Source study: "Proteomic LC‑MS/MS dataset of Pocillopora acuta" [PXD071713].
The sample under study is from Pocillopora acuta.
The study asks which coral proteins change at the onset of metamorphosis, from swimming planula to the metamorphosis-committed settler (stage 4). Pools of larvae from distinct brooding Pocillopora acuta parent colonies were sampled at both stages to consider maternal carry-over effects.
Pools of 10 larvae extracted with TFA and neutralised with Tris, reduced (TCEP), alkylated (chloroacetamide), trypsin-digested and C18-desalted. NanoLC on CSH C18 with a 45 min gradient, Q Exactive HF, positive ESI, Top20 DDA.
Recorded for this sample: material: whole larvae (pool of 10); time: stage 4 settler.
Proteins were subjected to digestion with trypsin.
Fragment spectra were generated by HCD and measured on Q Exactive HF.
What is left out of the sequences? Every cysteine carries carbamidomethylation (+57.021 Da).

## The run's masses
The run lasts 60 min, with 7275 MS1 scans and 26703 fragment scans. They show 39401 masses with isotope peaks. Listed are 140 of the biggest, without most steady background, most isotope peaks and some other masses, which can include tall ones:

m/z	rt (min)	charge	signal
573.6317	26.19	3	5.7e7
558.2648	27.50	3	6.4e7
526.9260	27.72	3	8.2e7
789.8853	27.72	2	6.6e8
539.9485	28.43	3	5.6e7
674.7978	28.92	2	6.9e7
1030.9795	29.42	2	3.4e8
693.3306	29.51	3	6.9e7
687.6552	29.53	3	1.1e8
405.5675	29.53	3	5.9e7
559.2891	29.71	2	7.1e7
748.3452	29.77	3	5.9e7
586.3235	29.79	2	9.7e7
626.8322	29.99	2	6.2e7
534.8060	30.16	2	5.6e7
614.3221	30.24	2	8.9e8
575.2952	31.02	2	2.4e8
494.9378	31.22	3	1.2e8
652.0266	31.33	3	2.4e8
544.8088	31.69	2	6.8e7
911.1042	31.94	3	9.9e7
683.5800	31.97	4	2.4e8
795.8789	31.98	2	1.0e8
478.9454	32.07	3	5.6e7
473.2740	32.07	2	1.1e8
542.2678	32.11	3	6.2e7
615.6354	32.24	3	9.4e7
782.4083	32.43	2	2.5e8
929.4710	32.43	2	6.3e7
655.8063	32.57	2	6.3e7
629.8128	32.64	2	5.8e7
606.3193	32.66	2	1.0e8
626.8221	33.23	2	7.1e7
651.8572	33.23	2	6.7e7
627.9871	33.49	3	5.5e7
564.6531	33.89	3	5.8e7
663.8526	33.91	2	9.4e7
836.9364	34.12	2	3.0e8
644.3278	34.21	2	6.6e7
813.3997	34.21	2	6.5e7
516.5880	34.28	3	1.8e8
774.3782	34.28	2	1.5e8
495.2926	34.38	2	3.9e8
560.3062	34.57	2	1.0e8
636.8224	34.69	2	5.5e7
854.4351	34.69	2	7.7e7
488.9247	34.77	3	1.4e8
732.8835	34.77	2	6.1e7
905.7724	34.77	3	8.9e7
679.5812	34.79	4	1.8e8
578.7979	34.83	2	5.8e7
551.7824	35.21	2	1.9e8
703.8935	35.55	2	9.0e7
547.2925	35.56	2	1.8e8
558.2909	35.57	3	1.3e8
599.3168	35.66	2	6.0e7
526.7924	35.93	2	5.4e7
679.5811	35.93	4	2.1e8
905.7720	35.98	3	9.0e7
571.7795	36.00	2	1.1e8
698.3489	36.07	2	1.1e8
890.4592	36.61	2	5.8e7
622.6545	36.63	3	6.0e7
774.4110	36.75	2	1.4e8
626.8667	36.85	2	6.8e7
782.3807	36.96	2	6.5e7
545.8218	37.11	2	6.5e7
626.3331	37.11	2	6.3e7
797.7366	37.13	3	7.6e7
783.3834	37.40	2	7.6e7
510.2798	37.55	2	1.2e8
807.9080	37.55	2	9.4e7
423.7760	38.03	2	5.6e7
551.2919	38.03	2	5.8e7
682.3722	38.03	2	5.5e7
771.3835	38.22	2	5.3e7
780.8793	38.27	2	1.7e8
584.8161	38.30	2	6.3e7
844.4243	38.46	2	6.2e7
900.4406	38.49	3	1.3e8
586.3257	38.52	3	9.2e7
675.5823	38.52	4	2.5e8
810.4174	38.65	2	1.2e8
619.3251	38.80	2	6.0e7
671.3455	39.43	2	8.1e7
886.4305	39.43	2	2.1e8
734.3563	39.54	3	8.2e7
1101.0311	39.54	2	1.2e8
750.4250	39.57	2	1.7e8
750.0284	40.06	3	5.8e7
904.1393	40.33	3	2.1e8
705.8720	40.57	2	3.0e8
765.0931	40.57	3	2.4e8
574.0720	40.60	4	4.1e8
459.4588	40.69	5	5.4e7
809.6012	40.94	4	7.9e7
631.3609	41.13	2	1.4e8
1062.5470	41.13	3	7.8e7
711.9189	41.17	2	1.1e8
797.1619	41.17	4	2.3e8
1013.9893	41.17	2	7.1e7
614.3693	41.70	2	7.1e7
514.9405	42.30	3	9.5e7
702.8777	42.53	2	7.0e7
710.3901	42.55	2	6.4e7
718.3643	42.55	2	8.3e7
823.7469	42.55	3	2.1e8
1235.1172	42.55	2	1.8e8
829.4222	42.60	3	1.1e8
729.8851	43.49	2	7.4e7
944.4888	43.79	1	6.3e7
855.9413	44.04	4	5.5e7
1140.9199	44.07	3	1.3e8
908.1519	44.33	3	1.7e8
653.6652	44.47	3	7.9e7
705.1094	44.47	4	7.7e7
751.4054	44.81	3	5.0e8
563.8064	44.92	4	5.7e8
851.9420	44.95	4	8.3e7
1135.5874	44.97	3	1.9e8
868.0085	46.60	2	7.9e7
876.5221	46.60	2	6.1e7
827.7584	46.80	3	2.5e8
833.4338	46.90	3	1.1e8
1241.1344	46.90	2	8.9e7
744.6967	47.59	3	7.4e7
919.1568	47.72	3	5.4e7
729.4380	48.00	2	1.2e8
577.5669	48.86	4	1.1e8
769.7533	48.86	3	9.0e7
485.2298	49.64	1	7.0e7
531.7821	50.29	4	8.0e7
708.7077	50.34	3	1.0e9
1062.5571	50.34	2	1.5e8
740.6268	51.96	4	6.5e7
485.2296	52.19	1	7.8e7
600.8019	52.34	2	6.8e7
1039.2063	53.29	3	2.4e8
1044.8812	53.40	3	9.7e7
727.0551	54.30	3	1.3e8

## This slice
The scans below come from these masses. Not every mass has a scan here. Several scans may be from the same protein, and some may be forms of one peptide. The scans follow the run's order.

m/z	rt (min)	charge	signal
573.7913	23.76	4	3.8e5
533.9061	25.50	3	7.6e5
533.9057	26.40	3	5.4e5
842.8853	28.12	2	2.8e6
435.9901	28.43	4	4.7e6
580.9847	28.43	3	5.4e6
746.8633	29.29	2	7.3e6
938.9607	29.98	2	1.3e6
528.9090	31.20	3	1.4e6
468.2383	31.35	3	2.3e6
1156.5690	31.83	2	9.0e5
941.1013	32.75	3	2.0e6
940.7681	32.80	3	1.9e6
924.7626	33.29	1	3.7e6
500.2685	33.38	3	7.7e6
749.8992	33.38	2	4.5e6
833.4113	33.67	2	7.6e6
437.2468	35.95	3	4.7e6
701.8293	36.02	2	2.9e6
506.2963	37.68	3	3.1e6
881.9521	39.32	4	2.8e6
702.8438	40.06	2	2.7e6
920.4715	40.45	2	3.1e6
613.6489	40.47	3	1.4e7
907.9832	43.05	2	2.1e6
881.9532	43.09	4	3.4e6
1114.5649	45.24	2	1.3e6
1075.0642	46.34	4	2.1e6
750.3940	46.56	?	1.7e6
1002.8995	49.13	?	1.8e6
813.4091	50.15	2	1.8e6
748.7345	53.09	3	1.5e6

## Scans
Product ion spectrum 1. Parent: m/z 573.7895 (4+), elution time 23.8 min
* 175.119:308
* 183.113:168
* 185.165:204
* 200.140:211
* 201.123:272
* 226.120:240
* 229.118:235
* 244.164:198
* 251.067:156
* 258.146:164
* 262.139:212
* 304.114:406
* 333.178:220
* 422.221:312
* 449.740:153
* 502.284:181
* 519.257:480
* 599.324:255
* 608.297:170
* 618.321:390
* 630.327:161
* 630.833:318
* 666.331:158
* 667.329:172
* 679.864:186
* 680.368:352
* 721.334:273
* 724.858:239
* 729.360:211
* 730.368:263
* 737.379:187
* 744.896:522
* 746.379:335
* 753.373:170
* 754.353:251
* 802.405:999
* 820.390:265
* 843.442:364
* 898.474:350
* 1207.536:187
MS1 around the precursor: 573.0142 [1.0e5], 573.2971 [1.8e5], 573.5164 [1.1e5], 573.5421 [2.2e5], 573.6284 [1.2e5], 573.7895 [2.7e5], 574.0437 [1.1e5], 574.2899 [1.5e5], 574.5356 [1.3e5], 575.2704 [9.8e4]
Best candidate: KLPSGANHVVESNDPQVWADK as its M+1 isotope 90%
Source protein: Glycosyl transferase family 1 domain-containing protein (PMEA_00020326, A0AAU9XB16, Pocillopora meandrina)
Assigned peaks: 262.139 y2; 333.178 y3; 422.221 y7++; 502.284 b10++; 519.257 y4; 618.321 y5; 724.858 b14++; 729.360 y6-NH3; 730.368 y6-NH3 isotope; 746.379 y6; 843.442 y7

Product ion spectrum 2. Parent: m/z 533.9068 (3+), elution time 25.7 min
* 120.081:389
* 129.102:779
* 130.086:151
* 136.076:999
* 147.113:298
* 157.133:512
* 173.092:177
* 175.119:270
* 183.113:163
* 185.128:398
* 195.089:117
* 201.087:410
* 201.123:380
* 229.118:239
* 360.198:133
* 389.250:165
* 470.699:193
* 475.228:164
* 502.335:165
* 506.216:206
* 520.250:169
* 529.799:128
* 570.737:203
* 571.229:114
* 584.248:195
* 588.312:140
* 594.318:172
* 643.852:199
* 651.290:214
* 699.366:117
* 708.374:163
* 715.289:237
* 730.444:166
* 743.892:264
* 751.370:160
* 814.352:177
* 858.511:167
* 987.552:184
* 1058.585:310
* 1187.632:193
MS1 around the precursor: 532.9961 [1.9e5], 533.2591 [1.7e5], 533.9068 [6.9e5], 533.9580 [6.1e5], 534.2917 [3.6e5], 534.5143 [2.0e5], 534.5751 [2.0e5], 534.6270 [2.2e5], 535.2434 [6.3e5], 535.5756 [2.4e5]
Best candidate: QHIANASYMDM(ox)FR 70%; LAEQMERYDDMAK 5%; none of these 25%
Source protein: Rhodanese domain-containing protein (pdam_00009037, A0A3M6T997, Pocillopora damicornis), if the peptide is right
Assigned peaks (best match): 120.081 imm F; 136.076 imm Y; 175.119 y1; 520.250 y4-CH4SO; 584.248 y4; 651.290 y5-CH4SO; 715.289 y5; 814.352 y6-CH4SO
Probably mixed in: IAEVEAEQDILNKK (3+), giving 147.113 y1; 185.128 b2; 389.250 y3; 502.335 y4; 730.444 y6; 987.552 y8; 1058.585 y9; 1187.632 y10

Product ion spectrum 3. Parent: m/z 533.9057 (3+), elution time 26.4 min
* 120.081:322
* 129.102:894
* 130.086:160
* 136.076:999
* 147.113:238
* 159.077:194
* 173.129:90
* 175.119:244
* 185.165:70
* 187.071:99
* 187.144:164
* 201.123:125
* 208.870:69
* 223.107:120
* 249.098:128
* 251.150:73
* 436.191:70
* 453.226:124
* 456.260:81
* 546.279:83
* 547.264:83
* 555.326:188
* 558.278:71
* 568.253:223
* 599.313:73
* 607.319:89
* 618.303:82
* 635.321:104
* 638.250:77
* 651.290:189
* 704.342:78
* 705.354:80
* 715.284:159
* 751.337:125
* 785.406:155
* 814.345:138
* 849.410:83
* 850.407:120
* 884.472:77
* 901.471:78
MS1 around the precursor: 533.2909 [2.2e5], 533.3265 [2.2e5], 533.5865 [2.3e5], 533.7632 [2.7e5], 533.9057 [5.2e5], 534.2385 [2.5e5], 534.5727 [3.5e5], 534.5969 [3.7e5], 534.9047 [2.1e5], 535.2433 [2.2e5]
Best candidate: QHIANASYM(ox)DMFR 90%
Source protein: Rhodanese domain-containing protein (pdam_00009037, A0A3M6T997, Pocillopora damicornis)
Assigned peaks: 120.081 imm F; 136.076 imm Y; 175.119 y1; 249.098 b2-NH3; 453.226 y3; 546.279 b5-H2O; 547.264 b5-NH3; 568.253 y4; 618.303 b6-NH3; 635.321 b6; 651.290 y5-CH4SO; 704.342 b7-H2O; 715.284 y5

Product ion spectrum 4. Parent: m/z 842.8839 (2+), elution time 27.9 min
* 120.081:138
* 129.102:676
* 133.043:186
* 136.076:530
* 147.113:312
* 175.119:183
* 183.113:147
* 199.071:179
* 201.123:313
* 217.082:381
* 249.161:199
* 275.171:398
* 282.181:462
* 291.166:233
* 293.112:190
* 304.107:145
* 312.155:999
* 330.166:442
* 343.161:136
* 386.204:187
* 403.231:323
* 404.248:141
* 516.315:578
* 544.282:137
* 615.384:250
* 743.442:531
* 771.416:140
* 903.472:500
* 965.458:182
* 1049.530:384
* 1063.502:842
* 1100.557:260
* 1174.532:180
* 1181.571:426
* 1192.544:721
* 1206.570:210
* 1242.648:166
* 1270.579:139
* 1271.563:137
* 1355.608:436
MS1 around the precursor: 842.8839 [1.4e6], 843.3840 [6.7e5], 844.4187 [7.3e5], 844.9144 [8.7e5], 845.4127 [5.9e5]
Best candidate: DTLYECCGAVLQGAK 99%
Source protein: Ribosomal protein (pdam_00001938, A0A3M6TQB2, Pocillopora damicornis)
Assigned peaks: 129.102 y1-H2O; 133.043 imm C(cam); 136.076 imm Y; 147.113 y1; 199.071 b2-H2O; 201.123 y2-NH3; 217.082 b2; 275.171 y3; 293.112 int(YE); 312.155 b3-H2O; 330.166 b3; 386.204 y4-NH3; 403.231 y4; 516.315 y5; 615.384 y6; 743.442 y8; 903.472 y9; 1063.502 y10; 1174.532 y11-H2O; 1192.544 y11; 1355.608 y12

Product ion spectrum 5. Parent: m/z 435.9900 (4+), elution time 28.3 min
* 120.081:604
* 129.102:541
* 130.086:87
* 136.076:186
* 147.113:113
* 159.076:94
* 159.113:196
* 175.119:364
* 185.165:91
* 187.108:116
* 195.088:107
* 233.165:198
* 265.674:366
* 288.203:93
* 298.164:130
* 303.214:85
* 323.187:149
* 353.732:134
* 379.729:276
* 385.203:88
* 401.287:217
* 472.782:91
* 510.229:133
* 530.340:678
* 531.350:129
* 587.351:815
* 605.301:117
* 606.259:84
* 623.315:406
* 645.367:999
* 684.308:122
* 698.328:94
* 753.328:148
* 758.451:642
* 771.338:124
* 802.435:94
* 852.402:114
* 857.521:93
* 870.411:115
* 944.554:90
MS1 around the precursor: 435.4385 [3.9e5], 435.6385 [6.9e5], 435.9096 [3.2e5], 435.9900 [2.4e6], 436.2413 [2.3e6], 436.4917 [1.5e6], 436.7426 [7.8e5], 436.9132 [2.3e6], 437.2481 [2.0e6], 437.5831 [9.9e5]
Best candidate: LFGHENVSVLDGGLKR 99%
Source protein: Rhodanese domain-containing protein (pdam_00009037, A0A3M6T997, Pocillopora damicornis)
Assigned peaks: 120.081 imm F; 159.113 int(VS-CO); 175.119 y1; 187.108 int(VS); 195.088 int(GH); 233.165 a2; 265.674 y5++; 303.214 y2; 323.187 y6++; 379.729 y7++; 472.782 y9++; 530.340 y5; 645.367 y6; 698.328 b6; 758.451 y7; 857.521 y8; 944.554 y9

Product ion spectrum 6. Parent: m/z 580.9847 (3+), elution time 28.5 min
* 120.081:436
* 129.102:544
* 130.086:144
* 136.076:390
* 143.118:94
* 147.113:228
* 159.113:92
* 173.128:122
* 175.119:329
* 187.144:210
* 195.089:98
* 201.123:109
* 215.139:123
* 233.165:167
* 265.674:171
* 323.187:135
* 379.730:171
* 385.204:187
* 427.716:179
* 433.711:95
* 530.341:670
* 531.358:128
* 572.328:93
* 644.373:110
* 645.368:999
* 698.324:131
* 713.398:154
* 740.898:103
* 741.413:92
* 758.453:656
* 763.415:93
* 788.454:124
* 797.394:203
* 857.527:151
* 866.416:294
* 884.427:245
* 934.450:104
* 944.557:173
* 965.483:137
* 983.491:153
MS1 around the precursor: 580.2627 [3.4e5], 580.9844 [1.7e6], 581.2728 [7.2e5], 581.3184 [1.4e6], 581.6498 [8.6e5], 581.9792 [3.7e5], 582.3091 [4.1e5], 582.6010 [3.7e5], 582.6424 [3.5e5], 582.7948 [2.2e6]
Same neutral mass as scan 5, in a different charge state and at about the same time. The peaks in common include that scan's y5, y5++, y6, y6++, y7, y7++, y8 and y9.
Best candidate: LFGHENVSVLDGGLKR 99%
Source protein: Rhodanese domain-containing protein (pdam_00009037, A0A3M6T997, Pocillopora damicornis)
Assigned peaks: 120.081 imm F; 175.119 y1; 195.089 int(GH); 233.165 a2; 265.674 y5++; 323.187 y6++; 379.730 y7++; 433.711 b8-H2O++; 530.341 y5; 645.368 y6; 698.324 b6; 740.898 y14++; 758.453 y7; 797.394 b7; 857.527 y8; 866.416 b8-H2O; 884.427 b8; 944.557 y9; 965.483 b9-H2O; 983.491 b9

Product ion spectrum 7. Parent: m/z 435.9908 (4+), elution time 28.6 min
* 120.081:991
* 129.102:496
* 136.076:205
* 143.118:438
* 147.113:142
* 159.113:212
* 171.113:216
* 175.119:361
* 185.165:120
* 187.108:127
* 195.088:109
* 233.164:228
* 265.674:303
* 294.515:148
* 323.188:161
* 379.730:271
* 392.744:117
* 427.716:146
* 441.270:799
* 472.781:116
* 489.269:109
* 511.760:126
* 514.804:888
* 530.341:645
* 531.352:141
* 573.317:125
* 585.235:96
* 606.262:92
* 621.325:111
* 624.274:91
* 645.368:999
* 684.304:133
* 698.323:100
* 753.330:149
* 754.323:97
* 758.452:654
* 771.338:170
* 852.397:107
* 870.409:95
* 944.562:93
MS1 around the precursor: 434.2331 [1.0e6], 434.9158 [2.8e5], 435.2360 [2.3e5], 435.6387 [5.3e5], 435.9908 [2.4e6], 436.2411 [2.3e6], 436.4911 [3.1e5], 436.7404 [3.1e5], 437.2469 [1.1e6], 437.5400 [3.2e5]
Same neutral mass as scan 6, at another charge and at about the same time. Recurring here: scan 6's b6, y1, y5, y5++, y6, y6++, y7 and y7++.
Best candidate: LFGHENVSVLDGGLKR 90%
Source protein: Rhodanese domain-containing protein (pdam_00009037, A0A3M6T997, Pocillopora damicornis)
Assigned peaks: 120.081 imm F; 143.118 int(GL-CO); 159.113 int(VS-CO); 171.113 int(GL); 175.119 y1; 187.108 int(VS); 195.088 int(GH); 233.164 a2; 265.674 y5++; 323.188 y6++; 379.730 y7++; 472.781 y9++; 530.341 y5; 645.368 y6; 698.323 b6; 758.452 y7

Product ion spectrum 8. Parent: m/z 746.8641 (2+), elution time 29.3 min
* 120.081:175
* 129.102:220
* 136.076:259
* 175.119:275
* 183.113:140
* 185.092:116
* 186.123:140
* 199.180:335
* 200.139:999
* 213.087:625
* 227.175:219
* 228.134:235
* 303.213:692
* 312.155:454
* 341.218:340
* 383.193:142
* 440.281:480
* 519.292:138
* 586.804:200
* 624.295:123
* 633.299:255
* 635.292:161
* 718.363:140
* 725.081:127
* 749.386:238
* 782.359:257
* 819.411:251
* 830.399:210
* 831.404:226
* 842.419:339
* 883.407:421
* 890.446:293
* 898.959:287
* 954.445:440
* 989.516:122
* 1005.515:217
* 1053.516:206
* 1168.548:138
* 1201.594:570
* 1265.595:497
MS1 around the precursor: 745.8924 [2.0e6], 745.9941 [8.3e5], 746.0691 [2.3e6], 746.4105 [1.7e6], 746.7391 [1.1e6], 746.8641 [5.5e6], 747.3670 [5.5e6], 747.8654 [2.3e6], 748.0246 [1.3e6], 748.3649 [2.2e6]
Best candidate: NIPDVATFQM(ox)NAR 99%
Source protein: Rhodanese domain-containing protein (pdam_00009037, A0A3M6T997, Pocillopora damicornis)
Assigned peaks: 120.081 imm F; 175.119 y1; 200.139 a2; 228.134 b2; 312.155 int(PDV); 383.193 int(PDVA); 624.295 y11-H2O++; 633.299 y11++; 635.292 y5; 718.363 y6-CH4SO; 782.359 y6; 819.411 y7-CH4SO; 883.407 y7; 890.446 y8-CH4SO; 954.445 y8; 989.516 y9-CH4SO; 1053.516 y9; 1168.548 y10; 1201.594 y11-CH4SO; 1265.595 y11

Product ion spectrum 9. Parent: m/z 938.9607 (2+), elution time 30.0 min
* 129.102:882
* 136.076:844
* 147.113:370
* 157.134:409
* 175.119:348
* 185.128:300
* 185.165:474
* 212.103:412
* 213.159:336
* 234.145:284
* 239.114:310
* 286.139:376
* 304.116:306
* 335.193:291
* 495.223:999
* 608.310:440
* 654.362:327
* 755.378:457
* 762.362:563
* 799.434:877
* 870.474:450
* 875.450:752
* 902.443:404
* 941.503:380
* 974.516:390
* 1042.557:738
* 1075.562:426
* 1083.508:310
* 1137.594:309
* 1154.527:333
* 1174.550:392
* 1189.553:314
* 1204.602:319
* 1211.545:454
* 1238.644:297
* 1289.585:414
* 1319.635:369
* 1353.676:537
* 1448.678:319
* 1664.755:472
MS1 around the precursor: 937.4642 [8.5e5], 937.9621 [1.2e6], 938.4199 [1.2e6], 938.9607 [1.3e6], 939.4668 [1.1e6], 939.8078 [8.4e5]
Best candidate: LVSEEDETVIEVETER 99%
Source protein: Fructose-1,6-bisphosphatase isozyme 2 (PMEA_00020554, A0AAU9XCL9, Pocillopora meandrina)
Assigned peaks: 175.119 y1; 185.165 a2; 213.159 b2; 762.362 y6; 875.450 y7; 974.516 y8; 1075.562 y9; 1204.602 y10; 1319.635 y11; 1448.678 y12; 1664.755 y14

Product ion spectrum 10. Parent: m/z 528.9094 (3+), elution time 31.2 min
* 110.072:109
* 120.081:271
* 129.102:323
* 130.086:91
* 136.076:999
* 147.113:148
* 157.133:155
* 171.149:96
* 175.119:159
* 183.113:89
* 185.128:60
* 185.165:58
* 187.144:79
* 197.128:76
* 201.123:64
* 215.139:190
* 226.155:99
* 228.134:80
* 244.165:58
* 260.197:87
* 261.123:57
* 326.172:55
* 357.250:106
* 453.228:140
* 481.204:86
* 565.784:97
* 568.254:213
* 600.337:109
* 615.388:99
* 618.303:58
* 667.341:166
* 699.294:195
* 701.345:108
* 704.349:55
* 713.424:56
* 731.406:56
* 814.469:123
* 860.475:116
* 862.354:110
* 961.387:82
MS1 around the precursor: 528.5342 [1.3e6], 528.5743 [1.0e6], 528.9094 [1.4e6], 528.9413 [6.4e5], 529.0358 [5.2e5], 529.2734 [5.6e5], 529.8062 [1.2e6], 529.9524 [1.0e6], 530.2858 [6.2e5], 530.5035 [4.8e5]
Best candidate: QHIANASYMDMFR as its M+1 isotope 90%
Source protein: Rhodanese domain-containing protein (pdam_00009037, A0A3M6T997, Pocillopora damicornis)
Assigned peaks: 110.072 imm H; 120.081 imm F; 136.076 imm Y; 157.133 int(IA-CO); 175.119 y1; 185.128 int(IA); 453.228 y3; 568.254 y4; 618.303 b6-NH3; 699.294 y5; 704.349 b7-H2O; 862.354 y6

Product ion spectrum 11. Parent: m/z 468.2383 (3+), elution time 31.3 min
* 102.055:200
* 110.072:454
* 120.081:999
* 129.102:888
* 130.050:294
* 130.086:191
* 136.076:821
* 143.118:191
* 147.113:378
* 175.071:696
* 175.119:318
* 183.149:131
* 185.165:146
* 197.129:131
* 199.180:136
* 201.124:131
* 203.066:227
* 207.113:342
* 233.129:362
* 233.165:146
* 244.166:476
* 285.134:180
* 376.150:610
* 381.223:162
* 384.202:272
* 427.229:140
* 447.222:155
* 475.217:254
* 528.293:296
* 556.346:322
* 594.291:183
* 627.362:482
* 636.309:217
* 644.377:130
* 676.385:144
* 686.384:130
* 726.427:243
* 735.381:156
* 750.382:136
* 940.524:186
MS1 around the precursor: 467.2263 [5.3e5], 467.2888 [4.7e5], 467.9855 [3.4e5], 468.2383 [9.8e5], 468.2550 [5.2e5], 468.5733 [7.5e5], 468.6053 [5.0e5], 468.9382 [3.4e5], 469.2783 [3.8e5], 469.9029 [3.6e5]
Best candidate: DSPYDVVVFHPK 99%
Source protein: hydroxymethylbilane synthase (PMEA_00023092, A0AAU9XFK0, Pocillopora meandrina)
Assigned peaks: 110.072 imm H; 120.081 imm F; 129.102 y1-H2O; 130.086 y1-NH3; 136.076 imm Y; 147.113 y1; 175.071 a2; 203.066 b2; 244.166 y2; 285.134 int(FH); 376.150 int(PYD); 381.223 y3; 384.202 int(VFH); 475.217 int(PYDV); 528.293 y4; 627.362 y5; 726.427 y6; 940.524 y8

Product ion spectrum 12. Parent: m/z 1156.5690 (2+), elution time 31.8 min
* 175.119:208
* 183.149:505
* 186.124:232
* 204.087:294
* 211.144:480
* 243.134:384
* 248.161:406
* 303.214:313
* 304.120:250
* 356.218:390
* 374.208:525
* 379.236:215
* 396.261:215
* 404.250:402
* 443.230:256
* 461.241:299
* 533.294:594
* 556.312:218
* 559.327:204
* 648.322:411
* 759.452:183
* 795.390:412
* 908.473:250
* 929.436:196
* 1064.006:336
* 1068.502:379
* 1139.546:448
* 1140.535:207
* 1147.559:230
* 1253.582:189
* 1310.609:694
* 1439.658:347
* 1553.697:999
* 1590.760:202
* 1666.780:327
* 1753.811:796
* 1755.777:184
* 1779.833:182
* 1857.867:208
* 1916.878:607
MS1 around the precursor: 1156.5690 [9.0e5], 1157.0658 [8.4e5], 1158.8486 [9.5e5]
Best candidate: GKPIYSINEGNACLFDEGVTK 99%
Source protein: Fructose-1,6-bisphosphatase isozyme 2 (PMEA_00020554, A0AAU9XCL9, Pocillopora meandrina)
Assigned peaks: 183.149 int(PI-CO); 186.124 b2; 211.144 int(PI); 248.161 y2; 374.208 int(PIY); 379.236 b4-NH3; 396.261 b4; 404.250 y4; 461.241 int(PIYS); 533.294 y5; 559.327 b5; 648.322 y6; 759.452 b7; 795.390 y7; 908.473 y8; 1064.006 y19++; 1068.502 y9; 1139.546 y10; 1147.559 parent-H2O++; 1253.582 y11; 1310.609 y12; 1439.658 y13; 1553.697 y14; 1666.780 y15; 1753.811 y16; 1779.833 b16; 1916.878 y17

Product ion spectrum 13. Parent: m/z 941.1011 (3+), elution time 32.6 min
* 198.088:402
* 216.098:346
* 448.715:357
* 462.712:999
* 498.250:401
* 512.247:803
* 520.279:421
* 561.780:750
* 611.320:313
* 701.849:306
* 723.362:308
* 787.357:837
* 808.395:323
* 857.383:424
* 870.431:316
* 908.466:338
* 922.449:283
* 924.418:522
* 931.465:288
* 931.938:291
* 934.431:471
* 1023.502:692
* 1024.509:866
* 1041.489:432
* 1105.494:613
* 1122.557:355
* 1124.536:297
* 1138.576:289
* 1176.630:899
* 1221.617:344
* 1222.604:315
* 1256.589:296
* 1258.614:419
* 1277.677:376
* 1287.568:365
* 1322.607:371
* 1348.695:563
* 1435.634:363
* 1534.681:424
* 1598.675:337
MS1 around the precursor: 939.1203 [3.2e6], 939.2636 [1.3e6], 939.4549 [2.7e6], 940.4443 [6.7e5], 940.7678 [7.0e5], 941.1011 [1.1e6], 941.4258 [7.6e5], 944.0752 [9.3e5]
Best candidate: GSAVNKDDHVVVYDNTGNFGFFM(ox)GGR as its M+2 isotope 90%
Source protein: Rhodanese domain-containing protein (pdam_00009037, A0A3M6T997, Pocillopora damicornis)
Assigned peaks: 198.088 b3-H2O; 216.098 b3; 462.712 b9++; 512.247 b10++; 561.780 b11++; 611.320 b12++; 723.362 y7-CH4SO; 787.357 b8; 870.431 y8-CH4SO; 924.418 b9; 934.431 y8; 1023.502 b10; 1024.509 b10 isotope; 1041.489 y10-CH4SO; 1105.494 y10; 1122.557 b11; 1221.617 b12; 1256.589 y12-CH4SO; 1435.634 y13; 1534.681 y14-CH4SO; 1598.675 y14

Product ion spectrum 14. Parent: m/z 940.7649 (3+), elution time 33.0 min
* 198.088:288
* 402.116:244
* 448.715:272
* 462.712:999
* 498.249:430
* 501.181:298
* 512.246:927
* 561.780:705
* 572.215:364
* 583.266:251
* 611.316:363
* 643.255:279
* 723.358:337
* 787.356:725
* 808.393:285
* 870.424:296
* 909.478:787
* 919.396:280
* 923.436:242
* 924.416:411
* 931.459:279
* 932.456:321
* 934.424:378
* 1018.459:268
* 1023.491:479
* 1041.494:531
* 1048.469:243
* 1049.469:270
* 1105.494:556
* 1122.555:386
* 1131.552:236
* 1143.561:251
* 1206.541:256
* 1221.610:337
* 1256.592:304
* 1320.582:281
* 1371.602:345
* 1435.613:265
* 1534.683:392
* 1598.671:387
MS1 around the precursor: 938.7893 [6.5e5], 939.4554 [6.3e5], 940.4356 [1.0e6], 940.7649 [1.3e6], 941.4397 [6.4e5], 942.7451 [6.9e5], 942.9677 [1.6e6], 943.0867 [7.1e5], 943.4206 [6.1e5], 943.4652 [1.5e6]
Best candidate: GSAVNKDDHVVVYDNTGNFGFFM(ox)GGR as its M+1 isotope 90%
Source protein: Rhodanese domain-containing protein (pdam_00009037, A0A3M6T997, Pocillopora damicornis)
Assigned peaks: 198.088 b3-H2O; 462.712 b9++; 512.246 b10++; 561.780 b11++; 583.266 y5; 611.316 b12++; 723.358 y7-CH4SO; 787.356 b8; 870.424 y8-CH4SO; 924.416 b9; 934.424 y8; 1023.491 b10; 1041.494 y10-CH4SO; 1048.469 y9; 1049.469 y9 isotope; 1105.494 y10; 1122.555 b11; 1206.541 y11; 1320.582 y12; 1371.602 y13-CH4SO; 1435.613 y13; 1598.671 y14

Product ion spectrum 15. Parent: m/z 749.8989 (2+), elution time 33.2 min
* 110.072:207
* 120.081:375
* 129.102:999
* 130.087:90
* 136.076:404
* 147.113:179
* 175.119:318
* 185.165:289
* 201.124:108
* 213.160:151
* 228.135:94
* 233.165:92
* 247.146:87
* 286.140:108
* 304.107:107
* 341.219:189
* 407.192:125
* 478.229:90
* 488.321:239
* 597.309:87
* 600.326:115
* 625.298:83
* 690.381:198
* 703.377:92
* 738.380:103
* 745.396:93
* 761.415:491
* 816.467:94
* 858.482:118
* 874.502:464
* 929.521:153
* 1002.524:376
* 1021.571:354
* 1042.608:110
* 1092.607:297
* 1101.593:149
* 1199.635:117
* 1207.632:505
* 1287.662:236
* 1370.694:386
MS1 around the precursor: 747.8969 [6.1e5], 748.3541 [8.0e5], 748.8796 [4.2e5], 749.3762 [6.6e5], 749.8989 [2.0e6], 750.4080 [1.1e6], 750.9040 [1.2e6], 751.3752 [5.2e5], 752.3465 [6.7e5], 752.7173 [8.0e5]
Best candidate: KYDAFLASDSLIR 99%
Source protein: Ribosomal protein (pdam_00001938, A0A3M6TQB2, Pocillopora damicornis)
Assigned peaks: 120.081 imm F; 136.076 imm Y; 175.119 y1; 201.124 int(SL); 407.192 b3; 478.229 b4; 488.321 y4; 625.298 b5; 690.381 y6; 738.380 b6; 761.415 y7; 874.502 y8; 1021.571 y9; 1092.607 y10; 1207.632 y11; 1370.694 y12
Probably mixed in: TDLQLALNTAQVGR (2+), giving 745.396 y7; 858.482 y8; 929.521 y9; 1042.608 y10

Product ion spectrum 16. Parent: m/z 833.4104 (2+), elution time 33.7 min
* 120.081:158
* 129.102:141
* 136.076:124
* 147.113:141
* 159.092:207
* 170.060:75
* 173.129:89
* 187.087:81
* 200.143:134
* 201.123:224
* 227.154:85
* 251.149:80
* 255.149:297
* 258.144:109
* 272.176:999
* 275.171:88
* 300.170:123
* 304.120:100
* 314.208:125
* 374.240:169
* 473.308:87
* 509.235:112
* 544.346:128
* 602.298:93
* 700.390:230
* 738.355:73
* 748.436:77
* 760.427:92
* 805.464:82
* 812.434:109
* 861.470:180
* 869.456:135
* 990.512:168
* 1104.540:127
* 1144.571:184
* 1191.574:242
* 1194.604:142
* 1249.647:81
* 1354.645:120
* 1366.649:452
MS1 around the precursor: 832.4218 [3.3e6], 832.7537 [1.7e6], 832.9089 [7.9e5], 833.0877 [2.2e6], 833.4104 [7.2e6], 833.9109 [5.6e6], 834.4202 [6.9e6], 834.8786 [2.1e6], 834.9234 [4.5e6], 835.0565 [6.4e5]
Best candidate: WIGDGFETTDAVVQK 99%
Source protein: Rhodanese domain-containing protein (pdam_00009037, A0A3M6T997, Pocillopora damicornis)
Assigned peaks: 120.081 imm F; 129.102 y1-H2O; 147.113 y1; 159.092 imm W; 258.144 y2-NH3; 272.176 a2; 275.171 y2; 300.170 b2; 374.240 y3; 473.308 y4; 544.346 y5; 760.427 y7; 861.470 y8; 990.512 y9; 1194.604 y11; 1366.649 y13

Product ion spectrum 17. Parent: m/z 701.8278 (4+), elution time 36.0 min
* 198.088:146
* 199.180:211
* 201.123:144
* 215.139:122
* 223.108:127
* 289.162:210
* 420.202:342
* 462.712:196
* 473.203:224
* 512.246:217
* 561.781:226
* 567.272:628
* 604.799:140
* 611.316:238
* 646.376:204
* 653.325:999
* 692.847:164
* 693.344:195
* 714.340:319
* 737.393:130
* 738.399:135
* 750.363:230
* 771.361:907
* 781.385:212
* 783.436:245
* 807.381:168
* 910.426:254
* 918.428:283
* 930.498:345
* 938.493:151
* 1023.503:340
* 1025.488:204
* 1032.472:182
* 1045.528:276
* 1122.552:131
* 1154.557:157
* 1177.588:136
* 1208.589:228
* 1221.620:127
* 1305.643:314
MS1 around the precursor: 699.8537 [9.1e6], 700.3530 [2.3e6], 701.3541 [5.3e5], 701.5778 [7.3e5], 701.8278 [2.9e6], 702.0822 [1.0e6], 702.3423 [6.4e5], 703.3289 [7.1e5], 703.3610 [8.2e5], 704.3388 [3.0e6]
Best candidate: GSAVNKDDHVVVYDNTGNFGFFMGGR as its M+1 isotope 95%
Source protein: Rhodanese domain-containing protein (pdam_00009037, A0A3M6T997, Pocillopora damicornis)
Assigned peaks: 198.088 b3-H2O; 289.162 y3; 420.202 y4; 462.712 b9++; 473.203 int(NKDD); 512.246 b10++; 561.781 b11++; 567.272 y5; 611.316 b12++; 692.847 b13++; 693.344 b13++ isotope; 714.340 y6; 750.363 b14++; 771.361 y7; 807.381 b15++; 918.428 y8; 1032.472 y9; 1122.552 b11; 1221.620 b12

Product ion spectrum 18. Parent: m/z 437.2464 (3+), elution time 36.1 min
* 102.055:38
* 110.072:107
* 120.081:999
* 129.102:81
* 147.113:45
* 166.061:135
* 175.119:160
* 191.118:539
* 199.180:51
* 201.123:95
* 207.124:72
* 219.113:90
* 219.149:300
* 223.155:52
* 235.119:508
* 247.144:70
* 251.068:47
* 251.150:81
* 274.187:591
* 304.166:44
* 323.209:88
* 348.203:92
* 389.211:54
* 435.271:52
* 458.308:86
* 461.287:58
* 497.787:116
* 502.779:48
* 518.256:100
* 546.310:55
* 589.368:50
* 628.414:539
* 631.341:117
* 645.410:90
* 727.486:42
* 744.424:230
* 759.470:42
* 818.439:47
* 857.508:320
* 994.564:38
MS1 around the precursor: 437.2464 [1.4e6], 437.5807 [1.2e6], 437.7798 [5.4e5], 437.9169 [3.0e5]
Best candidate: AFPHLLIEDVR 99%
Source protein: hydroxymethylbilane synthase (PMEA_00023092, A0AAU9XFK0, Pocillopora meandrina)
Assigned peaks: 102.055 imm E; 110.072 imm H; 120.081 imm F; 175.119 y1; 191.118 a2; 207.124 int(PH-CO); 219.113 b2; 223.155 int(HL-CO); 235.119 int(PH); 251.150 int(HL); 274.187 y2; 348.203 int(PHL); 389.211 y3; 461.287 int(PHLL); 497.787 y8++; 518.256 y4; 546.310 y9++; 631.341 y5; 744.424 y6; 857.508 y7; 994.564 y8

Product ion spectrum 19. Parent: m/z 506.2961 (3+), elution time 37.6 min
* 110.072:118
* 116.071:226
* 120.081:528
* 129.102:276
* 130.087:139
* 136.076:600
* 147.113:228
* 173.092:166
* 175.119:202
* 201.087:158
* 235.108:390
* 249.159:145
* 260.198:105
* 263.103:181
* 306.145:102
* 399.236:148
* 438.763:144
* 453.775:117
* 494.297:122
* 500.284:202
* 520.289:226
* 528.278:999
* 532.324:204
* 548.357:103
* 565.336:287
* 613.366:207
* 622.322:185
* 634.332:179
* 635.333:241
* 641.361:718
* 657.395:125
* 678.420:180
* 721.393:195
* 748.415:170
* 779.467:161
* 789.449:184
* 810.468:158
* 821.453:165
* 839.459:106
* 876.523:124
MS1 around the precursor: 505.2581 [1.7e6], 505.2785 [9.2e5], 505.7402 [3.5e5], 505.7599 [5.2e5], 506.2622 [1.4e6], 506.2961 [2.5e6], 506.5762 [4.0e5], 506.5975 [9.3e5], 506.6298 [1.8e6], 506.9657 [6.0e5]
Best candidate: RIEELPTIAAYLK 99%
Source protein: GST C-terminal domain-containing protein (pdam_00022954, A0A3M6UKI9, Pocillopora damicornis)
Assigned peaks: 129.102 y1-H2O; 130.087 y1-NH3; 136.076 imm Y; 147.113 y1; 235.108 int(AY); 260.198 y2; 306.145 int(AAY); 399.236 b3; 438.763 y8++; 494.297 y4; 500.284 a4; 528.278 b4; 565.336 y5; 613.366 a5; 641.361 b5; 678.420 y6; 721.393 b6-NH3; 779.467 y7; 821.453 b7-H2O; 839.459 b7; 876.523 y8

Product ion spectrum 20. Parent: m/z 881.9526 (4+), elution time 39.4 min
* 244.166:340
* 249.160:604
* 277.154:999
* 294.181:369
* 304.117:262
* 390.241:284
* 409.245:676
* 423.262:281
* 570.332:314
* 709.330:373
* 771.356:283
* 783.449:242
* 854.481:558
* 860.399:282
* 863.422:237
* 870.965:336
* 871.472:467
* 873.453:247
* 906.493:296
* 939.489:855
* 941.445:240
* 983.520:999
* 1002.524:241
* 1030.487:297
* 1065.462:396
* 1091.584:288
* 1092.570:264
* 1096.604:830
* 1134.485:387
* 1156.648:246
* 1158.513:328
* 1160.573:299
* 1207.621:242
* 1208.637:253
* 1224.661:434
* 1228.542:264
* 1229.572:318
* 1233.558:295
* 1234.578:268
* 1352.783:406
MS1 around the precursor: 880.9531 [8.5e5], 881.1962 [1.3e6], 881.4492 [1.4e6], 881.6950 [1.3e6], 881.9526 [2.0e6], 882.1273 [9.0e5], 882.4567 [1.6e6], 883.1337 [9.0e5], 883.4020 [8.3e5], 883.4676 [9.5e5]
Best candidate: LLYECAPM(ox)AYIIEQAGGMASDGKQPVLDIKPK as its M+2 isotope 55%; none of these 45%
Source protein: Fructose-1,6-bisphosphatase isozyme 2 (PMEA_00020554, A0AAU9XCL9, Pocillopora meandrina), if the peptide is right
Assigned peaks: 244.166 y2; 390.241 b3; 870.965 y17++; 871.472 y17++ isotope; 906.493 y18++; 1065.462 b9; 1091.584 y21++; 1228.542 b10; 1234.578 b23-H2O++

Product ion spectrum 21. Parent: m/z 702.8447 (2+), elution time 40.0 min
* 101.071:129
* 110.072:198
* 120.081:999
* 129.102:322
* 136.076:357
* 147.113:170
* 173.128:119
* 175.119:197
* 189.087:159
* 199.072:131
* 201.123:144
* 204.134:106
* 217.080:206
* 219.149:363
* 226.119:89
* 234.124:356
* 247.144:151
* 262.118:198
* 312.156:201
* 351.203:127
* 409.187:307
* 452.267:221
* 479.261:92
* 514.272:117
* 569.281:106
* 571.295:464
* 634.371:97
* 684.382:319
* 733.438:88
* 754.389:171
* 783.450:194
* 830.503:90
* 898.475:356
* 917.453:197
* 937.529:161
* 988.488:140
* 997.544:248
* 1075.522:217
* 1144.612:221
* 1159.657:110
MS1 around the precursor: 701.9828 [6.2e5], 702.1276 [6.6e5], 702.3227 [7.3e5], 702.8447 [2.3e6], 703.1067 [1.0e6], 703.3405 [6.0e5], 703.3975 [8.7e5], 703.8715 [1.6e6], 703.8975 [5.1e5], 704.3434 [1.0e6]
Best candidate: DTLSAYFQQFGK 99%
Source protein: RRM domain-containing protein (pdam_00003775, A0A3M6UEE1, Pocillopora damicornis)
Assigned peaks: 101.071 imm Q; 120.081 imm F; 129.102 y1-H2O; 136.076 imm Y; 147.113 y1; 189.087 a2; 199.072 b2-H2O; 204.134 y2; 217.080 b2; 312.156 b3-H2O; 351.203 y3; 479.261 y4; 754.389 y6; 917.453 y7; 988.488 y8; 1075.522 y9

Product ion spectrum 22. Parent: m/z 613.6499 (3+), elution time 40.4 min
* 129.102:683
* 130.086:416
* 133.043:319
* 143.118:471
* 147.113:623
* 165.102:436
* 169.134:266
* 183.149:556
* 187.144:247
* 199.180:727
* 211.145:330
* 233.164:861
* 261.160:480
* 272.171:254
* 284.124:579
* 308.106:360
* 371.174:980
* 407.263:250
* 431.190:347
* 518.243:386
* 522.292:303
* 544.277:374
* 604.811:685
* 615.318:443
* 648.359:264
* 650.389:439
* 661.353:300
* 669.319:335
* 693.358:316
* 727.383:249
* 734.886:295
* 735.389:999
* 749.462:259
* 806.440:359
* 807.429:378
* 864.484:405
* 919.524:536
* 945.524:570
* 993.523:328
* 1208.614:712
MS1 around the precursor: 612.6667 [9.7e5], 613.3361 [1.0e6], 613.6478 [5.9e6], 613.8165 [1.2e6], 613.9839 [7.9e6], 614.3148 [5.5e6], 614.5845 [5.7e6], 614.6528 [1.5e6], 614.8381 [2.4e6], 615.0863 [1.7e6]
Best candidate: CPIFIGSAEDVKDFLK 99%
Source protein: Fructose-1,6-bisphosphatase isozyme 2 (PMEA_00020554, A0AAU9XCL9, Pocillopora meandrina)
Assigned peaks: 129.102 y1-H2O; 130.086 y1-NH3; 133.043 a1; 147.113 y1; 371.174 b3; 407.263 y3; 518.243 b4; 522.292 y4; 604.811 y11++; 650.389 y5; 661.353 y12++; 734.886 y13++; 864.484 y7; 993.523 y8; 1208.614 y11

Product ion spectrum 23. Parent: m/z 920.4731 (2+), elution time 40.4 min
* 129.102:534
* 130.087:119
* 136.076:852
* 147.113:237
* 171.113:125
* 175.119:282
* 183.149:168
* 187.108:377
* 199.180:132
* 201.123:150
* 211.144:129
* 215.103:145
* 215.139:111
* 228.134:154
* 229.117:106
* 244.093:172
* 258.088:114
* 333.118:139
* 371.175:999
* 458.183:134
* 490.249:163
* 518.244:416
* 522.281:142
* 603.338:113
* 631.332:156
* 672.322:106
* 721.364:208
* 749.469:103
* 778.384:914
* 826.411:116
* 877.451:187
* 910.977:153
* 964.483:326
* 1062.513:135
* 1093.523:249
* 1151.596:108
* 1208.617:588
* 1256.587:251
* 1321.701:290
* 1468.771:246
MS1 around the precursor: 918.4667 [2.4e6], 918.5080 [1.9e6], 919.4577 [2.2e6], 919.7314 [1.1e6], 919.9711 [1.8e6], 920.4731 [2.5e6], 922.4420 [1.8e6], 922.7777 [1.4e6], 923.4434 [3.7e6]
Best candidate: CPIFIGSAEDVKDFLK as its M+1 isotope 90%
Source protein: Fructose-1,6-bisphosphatase isozyme 2 (PMEA_00020554, A0AAU9XCL9, Pocillopora meandrina)
Assigned peaks: 129.102 y1-H2O; 130.087 y1-NH3; 147.113 y1; 258.088 b2; 371.175 b3; 490.249 a4; 518.244 b4; 631.332 b5; 1151.596 y10; 1208.617 y11; 1321.701 y12; 1468.771 y13

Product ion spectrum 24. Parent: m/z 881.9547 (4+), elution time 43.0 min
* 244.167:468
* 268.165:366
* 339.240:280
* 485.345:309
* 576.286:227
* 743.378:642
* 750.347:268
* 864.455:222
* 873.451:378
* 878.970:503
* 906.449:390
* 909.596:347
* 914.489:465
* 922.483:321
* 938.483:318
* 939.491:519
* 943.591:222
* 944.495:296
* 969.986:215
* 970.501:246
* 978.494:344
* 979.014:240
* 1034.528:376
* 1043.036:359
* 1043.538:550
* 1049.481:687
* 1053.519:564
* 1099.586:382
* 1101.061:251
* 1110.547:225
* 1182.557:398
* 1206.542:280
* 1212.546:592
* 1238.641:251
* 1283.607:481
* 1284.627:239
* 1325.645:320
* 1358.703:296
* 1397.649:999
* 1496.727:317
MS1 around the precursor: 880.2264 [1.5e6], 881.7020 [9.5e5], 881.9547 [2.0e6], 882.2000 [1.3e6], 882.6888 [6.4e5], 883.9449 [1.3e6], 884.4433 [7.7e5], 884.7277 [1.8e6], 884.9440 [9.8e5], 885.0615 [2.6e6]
Best candidate: LLYECAPMAYIIEQAGGM(ox)ASDGKQPVLDIKPK as its M+2 isotope 85%; none of these 15%
Source protein: Fructose-1,6-bisphosphatase isozyme 2 (PMEA_00020554, A0AAU9XCL9, Pocillopora meandrina)
Assigned peaks: 244.167 y2; 339.240 int(IKP); 485.345 y4; 576.286 int(PMAYI); 750.347 b6; 878.970 y17++; 914.489 y18++; 1034.528 y20-NH3++; 1043.036 y20++; 1043.538 y20++ isotope; 1049.481 b9; 1099.586 y21++; 1212.546 b10; 1325.645 b11

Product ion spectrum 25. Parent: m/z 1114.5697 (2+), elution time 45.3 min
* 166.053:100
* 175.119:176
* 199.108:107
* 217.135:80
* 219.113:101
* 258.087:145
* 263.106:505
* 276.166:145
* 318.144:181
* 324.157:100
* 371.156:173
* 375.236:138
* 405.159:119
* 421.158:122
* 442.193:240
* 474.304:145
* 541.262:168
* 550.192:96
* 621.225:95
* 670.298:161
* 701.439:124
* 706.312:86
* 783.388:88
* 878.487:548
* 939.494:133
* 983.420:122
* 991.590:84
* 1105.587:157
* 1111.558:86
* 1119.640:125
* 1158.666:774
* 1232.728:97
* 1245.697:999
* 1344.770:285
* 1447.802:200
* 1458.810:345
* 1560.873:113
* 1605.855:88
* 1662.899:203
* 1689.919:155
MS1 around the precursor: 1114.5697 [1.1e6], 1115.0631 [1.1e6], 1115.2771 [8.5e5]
Best candidate: AFAEM(ox)GFNVSPNFVNIVVTR 90%
Source protein: EF-hand domain-containing protein (pdam_00007155, A0A3M6TED9, Pocillopora damicornis)
Assigned peaks: 175.119 y1; 219.113 b2; 276.166 y2; 375.236 y3; 474.304 y4; 701.439 y6; 1158.666 y10; 1245.697 y11; 1344.770 y12; 1458.810 y13; 1662.899 y15

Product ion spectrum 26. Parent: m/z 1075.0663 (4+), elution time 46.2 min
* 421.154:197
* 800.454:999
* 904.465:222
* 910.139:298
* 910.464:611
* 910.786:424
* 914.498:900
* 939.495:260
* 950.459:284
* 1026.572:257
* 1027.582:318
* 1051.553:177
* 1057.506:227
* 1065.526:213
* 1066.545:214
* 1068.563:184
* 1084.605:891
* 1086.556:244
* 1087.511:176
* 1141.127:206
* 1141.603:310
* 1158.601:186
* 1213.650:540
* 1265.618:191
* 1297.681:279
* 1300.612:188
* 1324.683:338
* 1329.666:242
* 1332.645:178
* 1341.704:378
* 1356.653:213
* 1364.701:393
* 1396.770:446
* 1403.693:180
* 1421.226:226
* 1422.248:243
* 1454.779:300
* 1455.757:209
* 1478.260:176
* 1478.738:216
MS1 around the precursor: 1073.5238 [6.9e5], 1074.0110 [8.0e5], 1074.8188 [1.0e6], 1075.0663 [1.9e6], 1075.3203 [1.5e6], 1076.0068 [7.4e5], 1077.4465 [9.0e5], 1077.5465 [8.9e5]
Best candidate: LTGTPSIHLMFVVKPSENVTEM(ox)TQALLQEGINPDQLTVK as its M+2 isotope 65%; LTGTPSIHLMFVVKPSEN(deam)VTEM(ox)TQALLQEGINPDQLTVK as its M+1 isotope 20%; none of these 15%
Source protein: Glycosyl transferase family 1 domain-containing protein (PMEA_00020326, A0AAU9XB16, Pocillopora meandrina), if the peptide is right
Assigned peaks (best match): 800.454 y7; 910.139 b25+++; 914.498 y8; 1027.582 y9; 1051.553 b10; 1084.605 y10; 1213.650 y11; 1297.681 b12; 1324.683 y12-NH3; 1341.704 y12; 1364.701 b25++; 1396.770 b13; 1421.226 b26++; 1454.779 y13

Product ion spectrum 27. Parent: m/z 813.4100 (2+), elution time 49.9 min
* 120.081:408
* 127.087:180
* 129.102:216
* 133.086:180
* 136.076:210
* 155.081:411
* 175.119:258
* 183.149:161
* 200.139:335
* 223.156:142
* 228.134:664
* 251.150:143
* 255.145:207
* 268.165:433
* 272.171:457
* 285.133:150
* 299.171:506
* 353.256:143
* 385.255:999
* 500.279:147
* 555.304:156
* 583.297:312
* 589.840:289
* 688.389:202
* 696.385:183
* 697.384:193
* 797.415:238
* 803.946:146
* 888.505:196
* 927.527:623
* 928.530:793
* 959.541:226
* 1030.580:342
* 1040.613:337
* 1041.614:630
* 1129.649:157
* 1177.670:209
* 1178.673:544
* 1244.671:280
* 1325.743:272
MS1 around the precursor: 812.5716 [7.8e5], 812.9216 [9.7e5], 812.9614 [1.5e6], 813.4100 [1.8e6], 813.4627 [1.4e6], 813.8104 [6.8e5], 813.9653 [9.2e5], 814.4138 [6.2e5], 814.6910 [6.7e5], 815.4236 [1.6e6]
Best candidate: no reliable match
A peptide near this m/z would explain some peaks: GPLLDVAASLGLEIEK (2+), giving 155.081 b2; 268.165 b3; 688.389 y6; 888.505 y8; 959.541 y9; 1030.580 y10; 1129.649 y11; 1244.671 y12

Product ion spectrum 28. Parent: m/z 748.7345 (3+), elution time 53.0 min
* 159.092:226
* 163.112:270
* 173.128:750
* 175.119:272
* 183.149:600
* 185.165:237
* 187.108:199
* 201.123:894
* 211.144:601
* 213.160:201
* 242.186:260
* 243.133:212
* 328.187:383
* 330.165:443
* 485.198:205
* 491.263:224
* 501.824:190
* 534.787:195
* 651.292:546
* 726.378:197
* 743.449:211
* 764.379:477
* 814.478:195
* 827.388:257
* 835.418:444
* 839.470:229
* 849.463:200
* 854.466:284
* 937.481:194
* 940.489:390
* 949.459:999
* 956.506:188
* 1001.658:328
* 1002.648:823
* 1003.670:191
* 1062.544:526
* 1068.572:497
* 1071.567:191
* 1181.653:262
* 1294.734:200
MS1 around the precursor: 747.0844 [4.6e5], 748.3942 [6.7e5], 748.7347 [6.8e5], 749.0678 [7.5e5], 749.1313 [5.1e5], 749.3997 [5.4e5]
Best candidate: KIPGASGDLTQLLNAICCAIK as its M+1 isotope 99%
Source protein: Fructose-1,6-bisphosphatase isozyme 2 (PMEA_00020554, A0AAU9XCL9, Pocillopora meandrina)
Assigned peaks: 242.186 b2; 330.165 int(DLT); 485.198 int(PGASGD); 491.263 y4; 534.787 b11++; 651.292 y5; 726.378 b8; 764.379 y6; 835.418 y7; 839.470 b9; 949.459 y8; 1062.544 y9; 1068.572 b11; 1181.653 b12; 1294.734 b13

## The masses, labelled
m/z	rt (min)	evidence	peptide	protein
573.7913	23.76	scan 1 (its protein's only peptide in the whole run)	KLPSGANHVVESNDPQVWADK as its M+1 isotope	Glycosyl transferase family 1 domain-containing protein (A0AAU9XB16) (rests on one peptide)
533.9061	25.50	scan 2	QHIANASYMDM(ox)FR (uncertain)	Rhodanese domain-containing protein (A0A3M6T997), if the peptide is right
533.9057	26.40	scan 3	QHIANASYM(ox)DMFR	Rhodanese domain-containing protein (A0A3M6T997)
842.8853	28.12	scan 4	DTLYECCGAVLQGAK	Ribosomal protein (A0A3M6TQB2)
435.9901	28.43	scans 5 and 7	LFGHENVSVLDGGLKR	Rhodanese domain-containing protein (A0A3M6T997)
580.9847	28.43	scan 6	LFGHENVSVLDGGLKR	Rhodanese domain-containing protein (A0A3M6T997)
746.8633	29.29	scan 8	NIPDVATFQM(ox)NAR	Rhodanese domain-containing protein (A0A3M6T997)
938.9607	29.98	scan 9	LVSEEDETVIEVETER	Fructose-1,6-bisphosphatase isozyme 2 (A0AAU9XCL9)
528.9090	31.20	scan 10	QHIANASYMDMFR as its M+1 isotope	Rhodanese domain-containing protein (A0A3M6T997)
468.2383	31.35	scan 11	DSPYDVVVFHPK	hydroxymethylbilane synthase (A0AAU9XFK0)
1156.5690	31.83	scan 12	GKPIYSINEGNACLFDEGVTK	Fructose-1,6-bisphosphatase isozyme 2 (A0AAU9XCL9)
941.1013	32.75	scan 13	GSAVNKDDHVVVYDNTGNFGFFM(ox)GGR as its M+2 isotope	Rhodanese domain-containing protein (A0A3M6T997)
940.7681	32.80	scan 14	GSAVNKDDHVVVYDNTGNFGFFM(ox)GGR as its M+1 isotope	Rhodanese domain-containing protein (A0A3M6T997)
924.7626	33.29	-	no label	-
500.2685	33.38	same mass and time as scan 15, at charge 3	KYDAFLASDSLIR	Ribosomal protein (A0A3M6TQB2)
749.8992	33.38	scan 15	KYDAFLASDSLIR	Ribosomal protein (A0A3M6TQB2)
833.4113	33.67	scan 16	WIGDGFETTDAVVQK	Rhodanese domain-containing protein (A0A3M6T997)
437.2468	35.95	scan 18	AFPHLLIEDVR	hydroxymethylbilane synthase (A0AAU9XFK0)
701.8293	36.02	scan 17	GSAVNKDDHVVVYDNTGNFGFFMGGR as its M+1 isotope	Rhodanese domain-containing protein (A0A3M6T997)
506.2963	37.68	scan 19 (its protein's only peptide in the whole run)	RIEELPTIAAYLK	GST C-terminal domain-containing protein (A0A3M6UKI9) (rests on one peptide)
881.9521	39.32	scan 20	LLYECAPM(ox)AYIIEQAGGMASDGKQPVLDIKPK as its M+2 isotope (uncertain)	Fructose-1,6-bisphosphatase isozyme 2 (A0AAU9XCL9), if the peptide is right
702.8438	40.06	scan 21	DTLSAYFQQFGK	RRM domain-containing protein (A0A3M6UEE1)
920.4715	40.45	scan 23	CPIFIGSAEDVKDFLK as its M+1 isotope	Fructose-1,6-bisphosphatase isozyme 2 (A0AAU9XCL9)
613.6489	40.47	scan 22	CPIFIGSAEDVKDFLK	Fructose-1,6-bisphosphatase isozyme 2 (A0AAU9XCL9)
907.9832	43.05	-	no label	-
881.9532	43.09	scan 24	LLYECAPMAYIIEQAGGM(ox)ASDGKQPVLDIKPK as its M+2 isotope	Fructose-1,6-bisphosphatase isozyme 2 (A0AAU9XCL9)
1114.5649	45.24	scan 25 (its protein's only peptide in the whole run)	AFAEM(ox)GFNVSPNFVNIVVTR	EF-hand domain-containing protein (A0A3M6TED9) (rests on one peptide)
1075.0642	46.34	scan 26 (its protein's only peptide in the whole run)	LTGTPSIHLMFVVKPSENVTEM(ox)TQALLQEGINPDQLTVK as its M+2 isotope (uncertain)	Glycosyl transferase family 1 domain-containing protein (A0AAU9XB16), if the peptide is right (rests on one peptide)
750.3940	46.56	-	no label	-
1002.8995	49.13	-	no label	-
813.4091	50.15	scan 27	no label	-
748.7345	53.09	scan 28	KIPGASGDLTQLLNAICCAIK as its M+1 isotope	Fructose-1,6-bisphosphatase isozyme 2 (A0AAU9XCL9)

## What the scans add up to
- Scans 3, 5, 6, 7, 8, 10, 13, 14, 16 and 17: 5 peptides of Rhodanese domain-containing protein (pdam_00009037, A0A3M6T997, Pocillopora damicornis). These scans cover residues 58-70, 81-119 and 126-156 of its 293 residues. Scan 2 may belong here too.
- Scans 4 and 15: 2 peptides of Ribosomal protein (pdam_00001938, A0A3M6TQB2, Pocillopora damicornis). These scans cover residues 5-19 and 49-61 of its 160 residues.
- Scans 9, 12, 22, 23, 24 and 28: 5 peptides of Fructose-1,6-bisphosphatase isozyme 2 (PMEA_00020554, A0AAU9XCL9, Pocillopora meandrina). These scans cover residues 21-41, 93-108, 205-225, 277-308 and 314-329 of its 333 residues. Scan 20 may belong here too.
- Scans 11 and 18: 2 peptides of hydroxymethylbilane synthase (PMEA_00023092, A0AAU9XFK0, Pocillopora meandrina). These scans cover residues 104-115 and 144-154 of its 351 residues.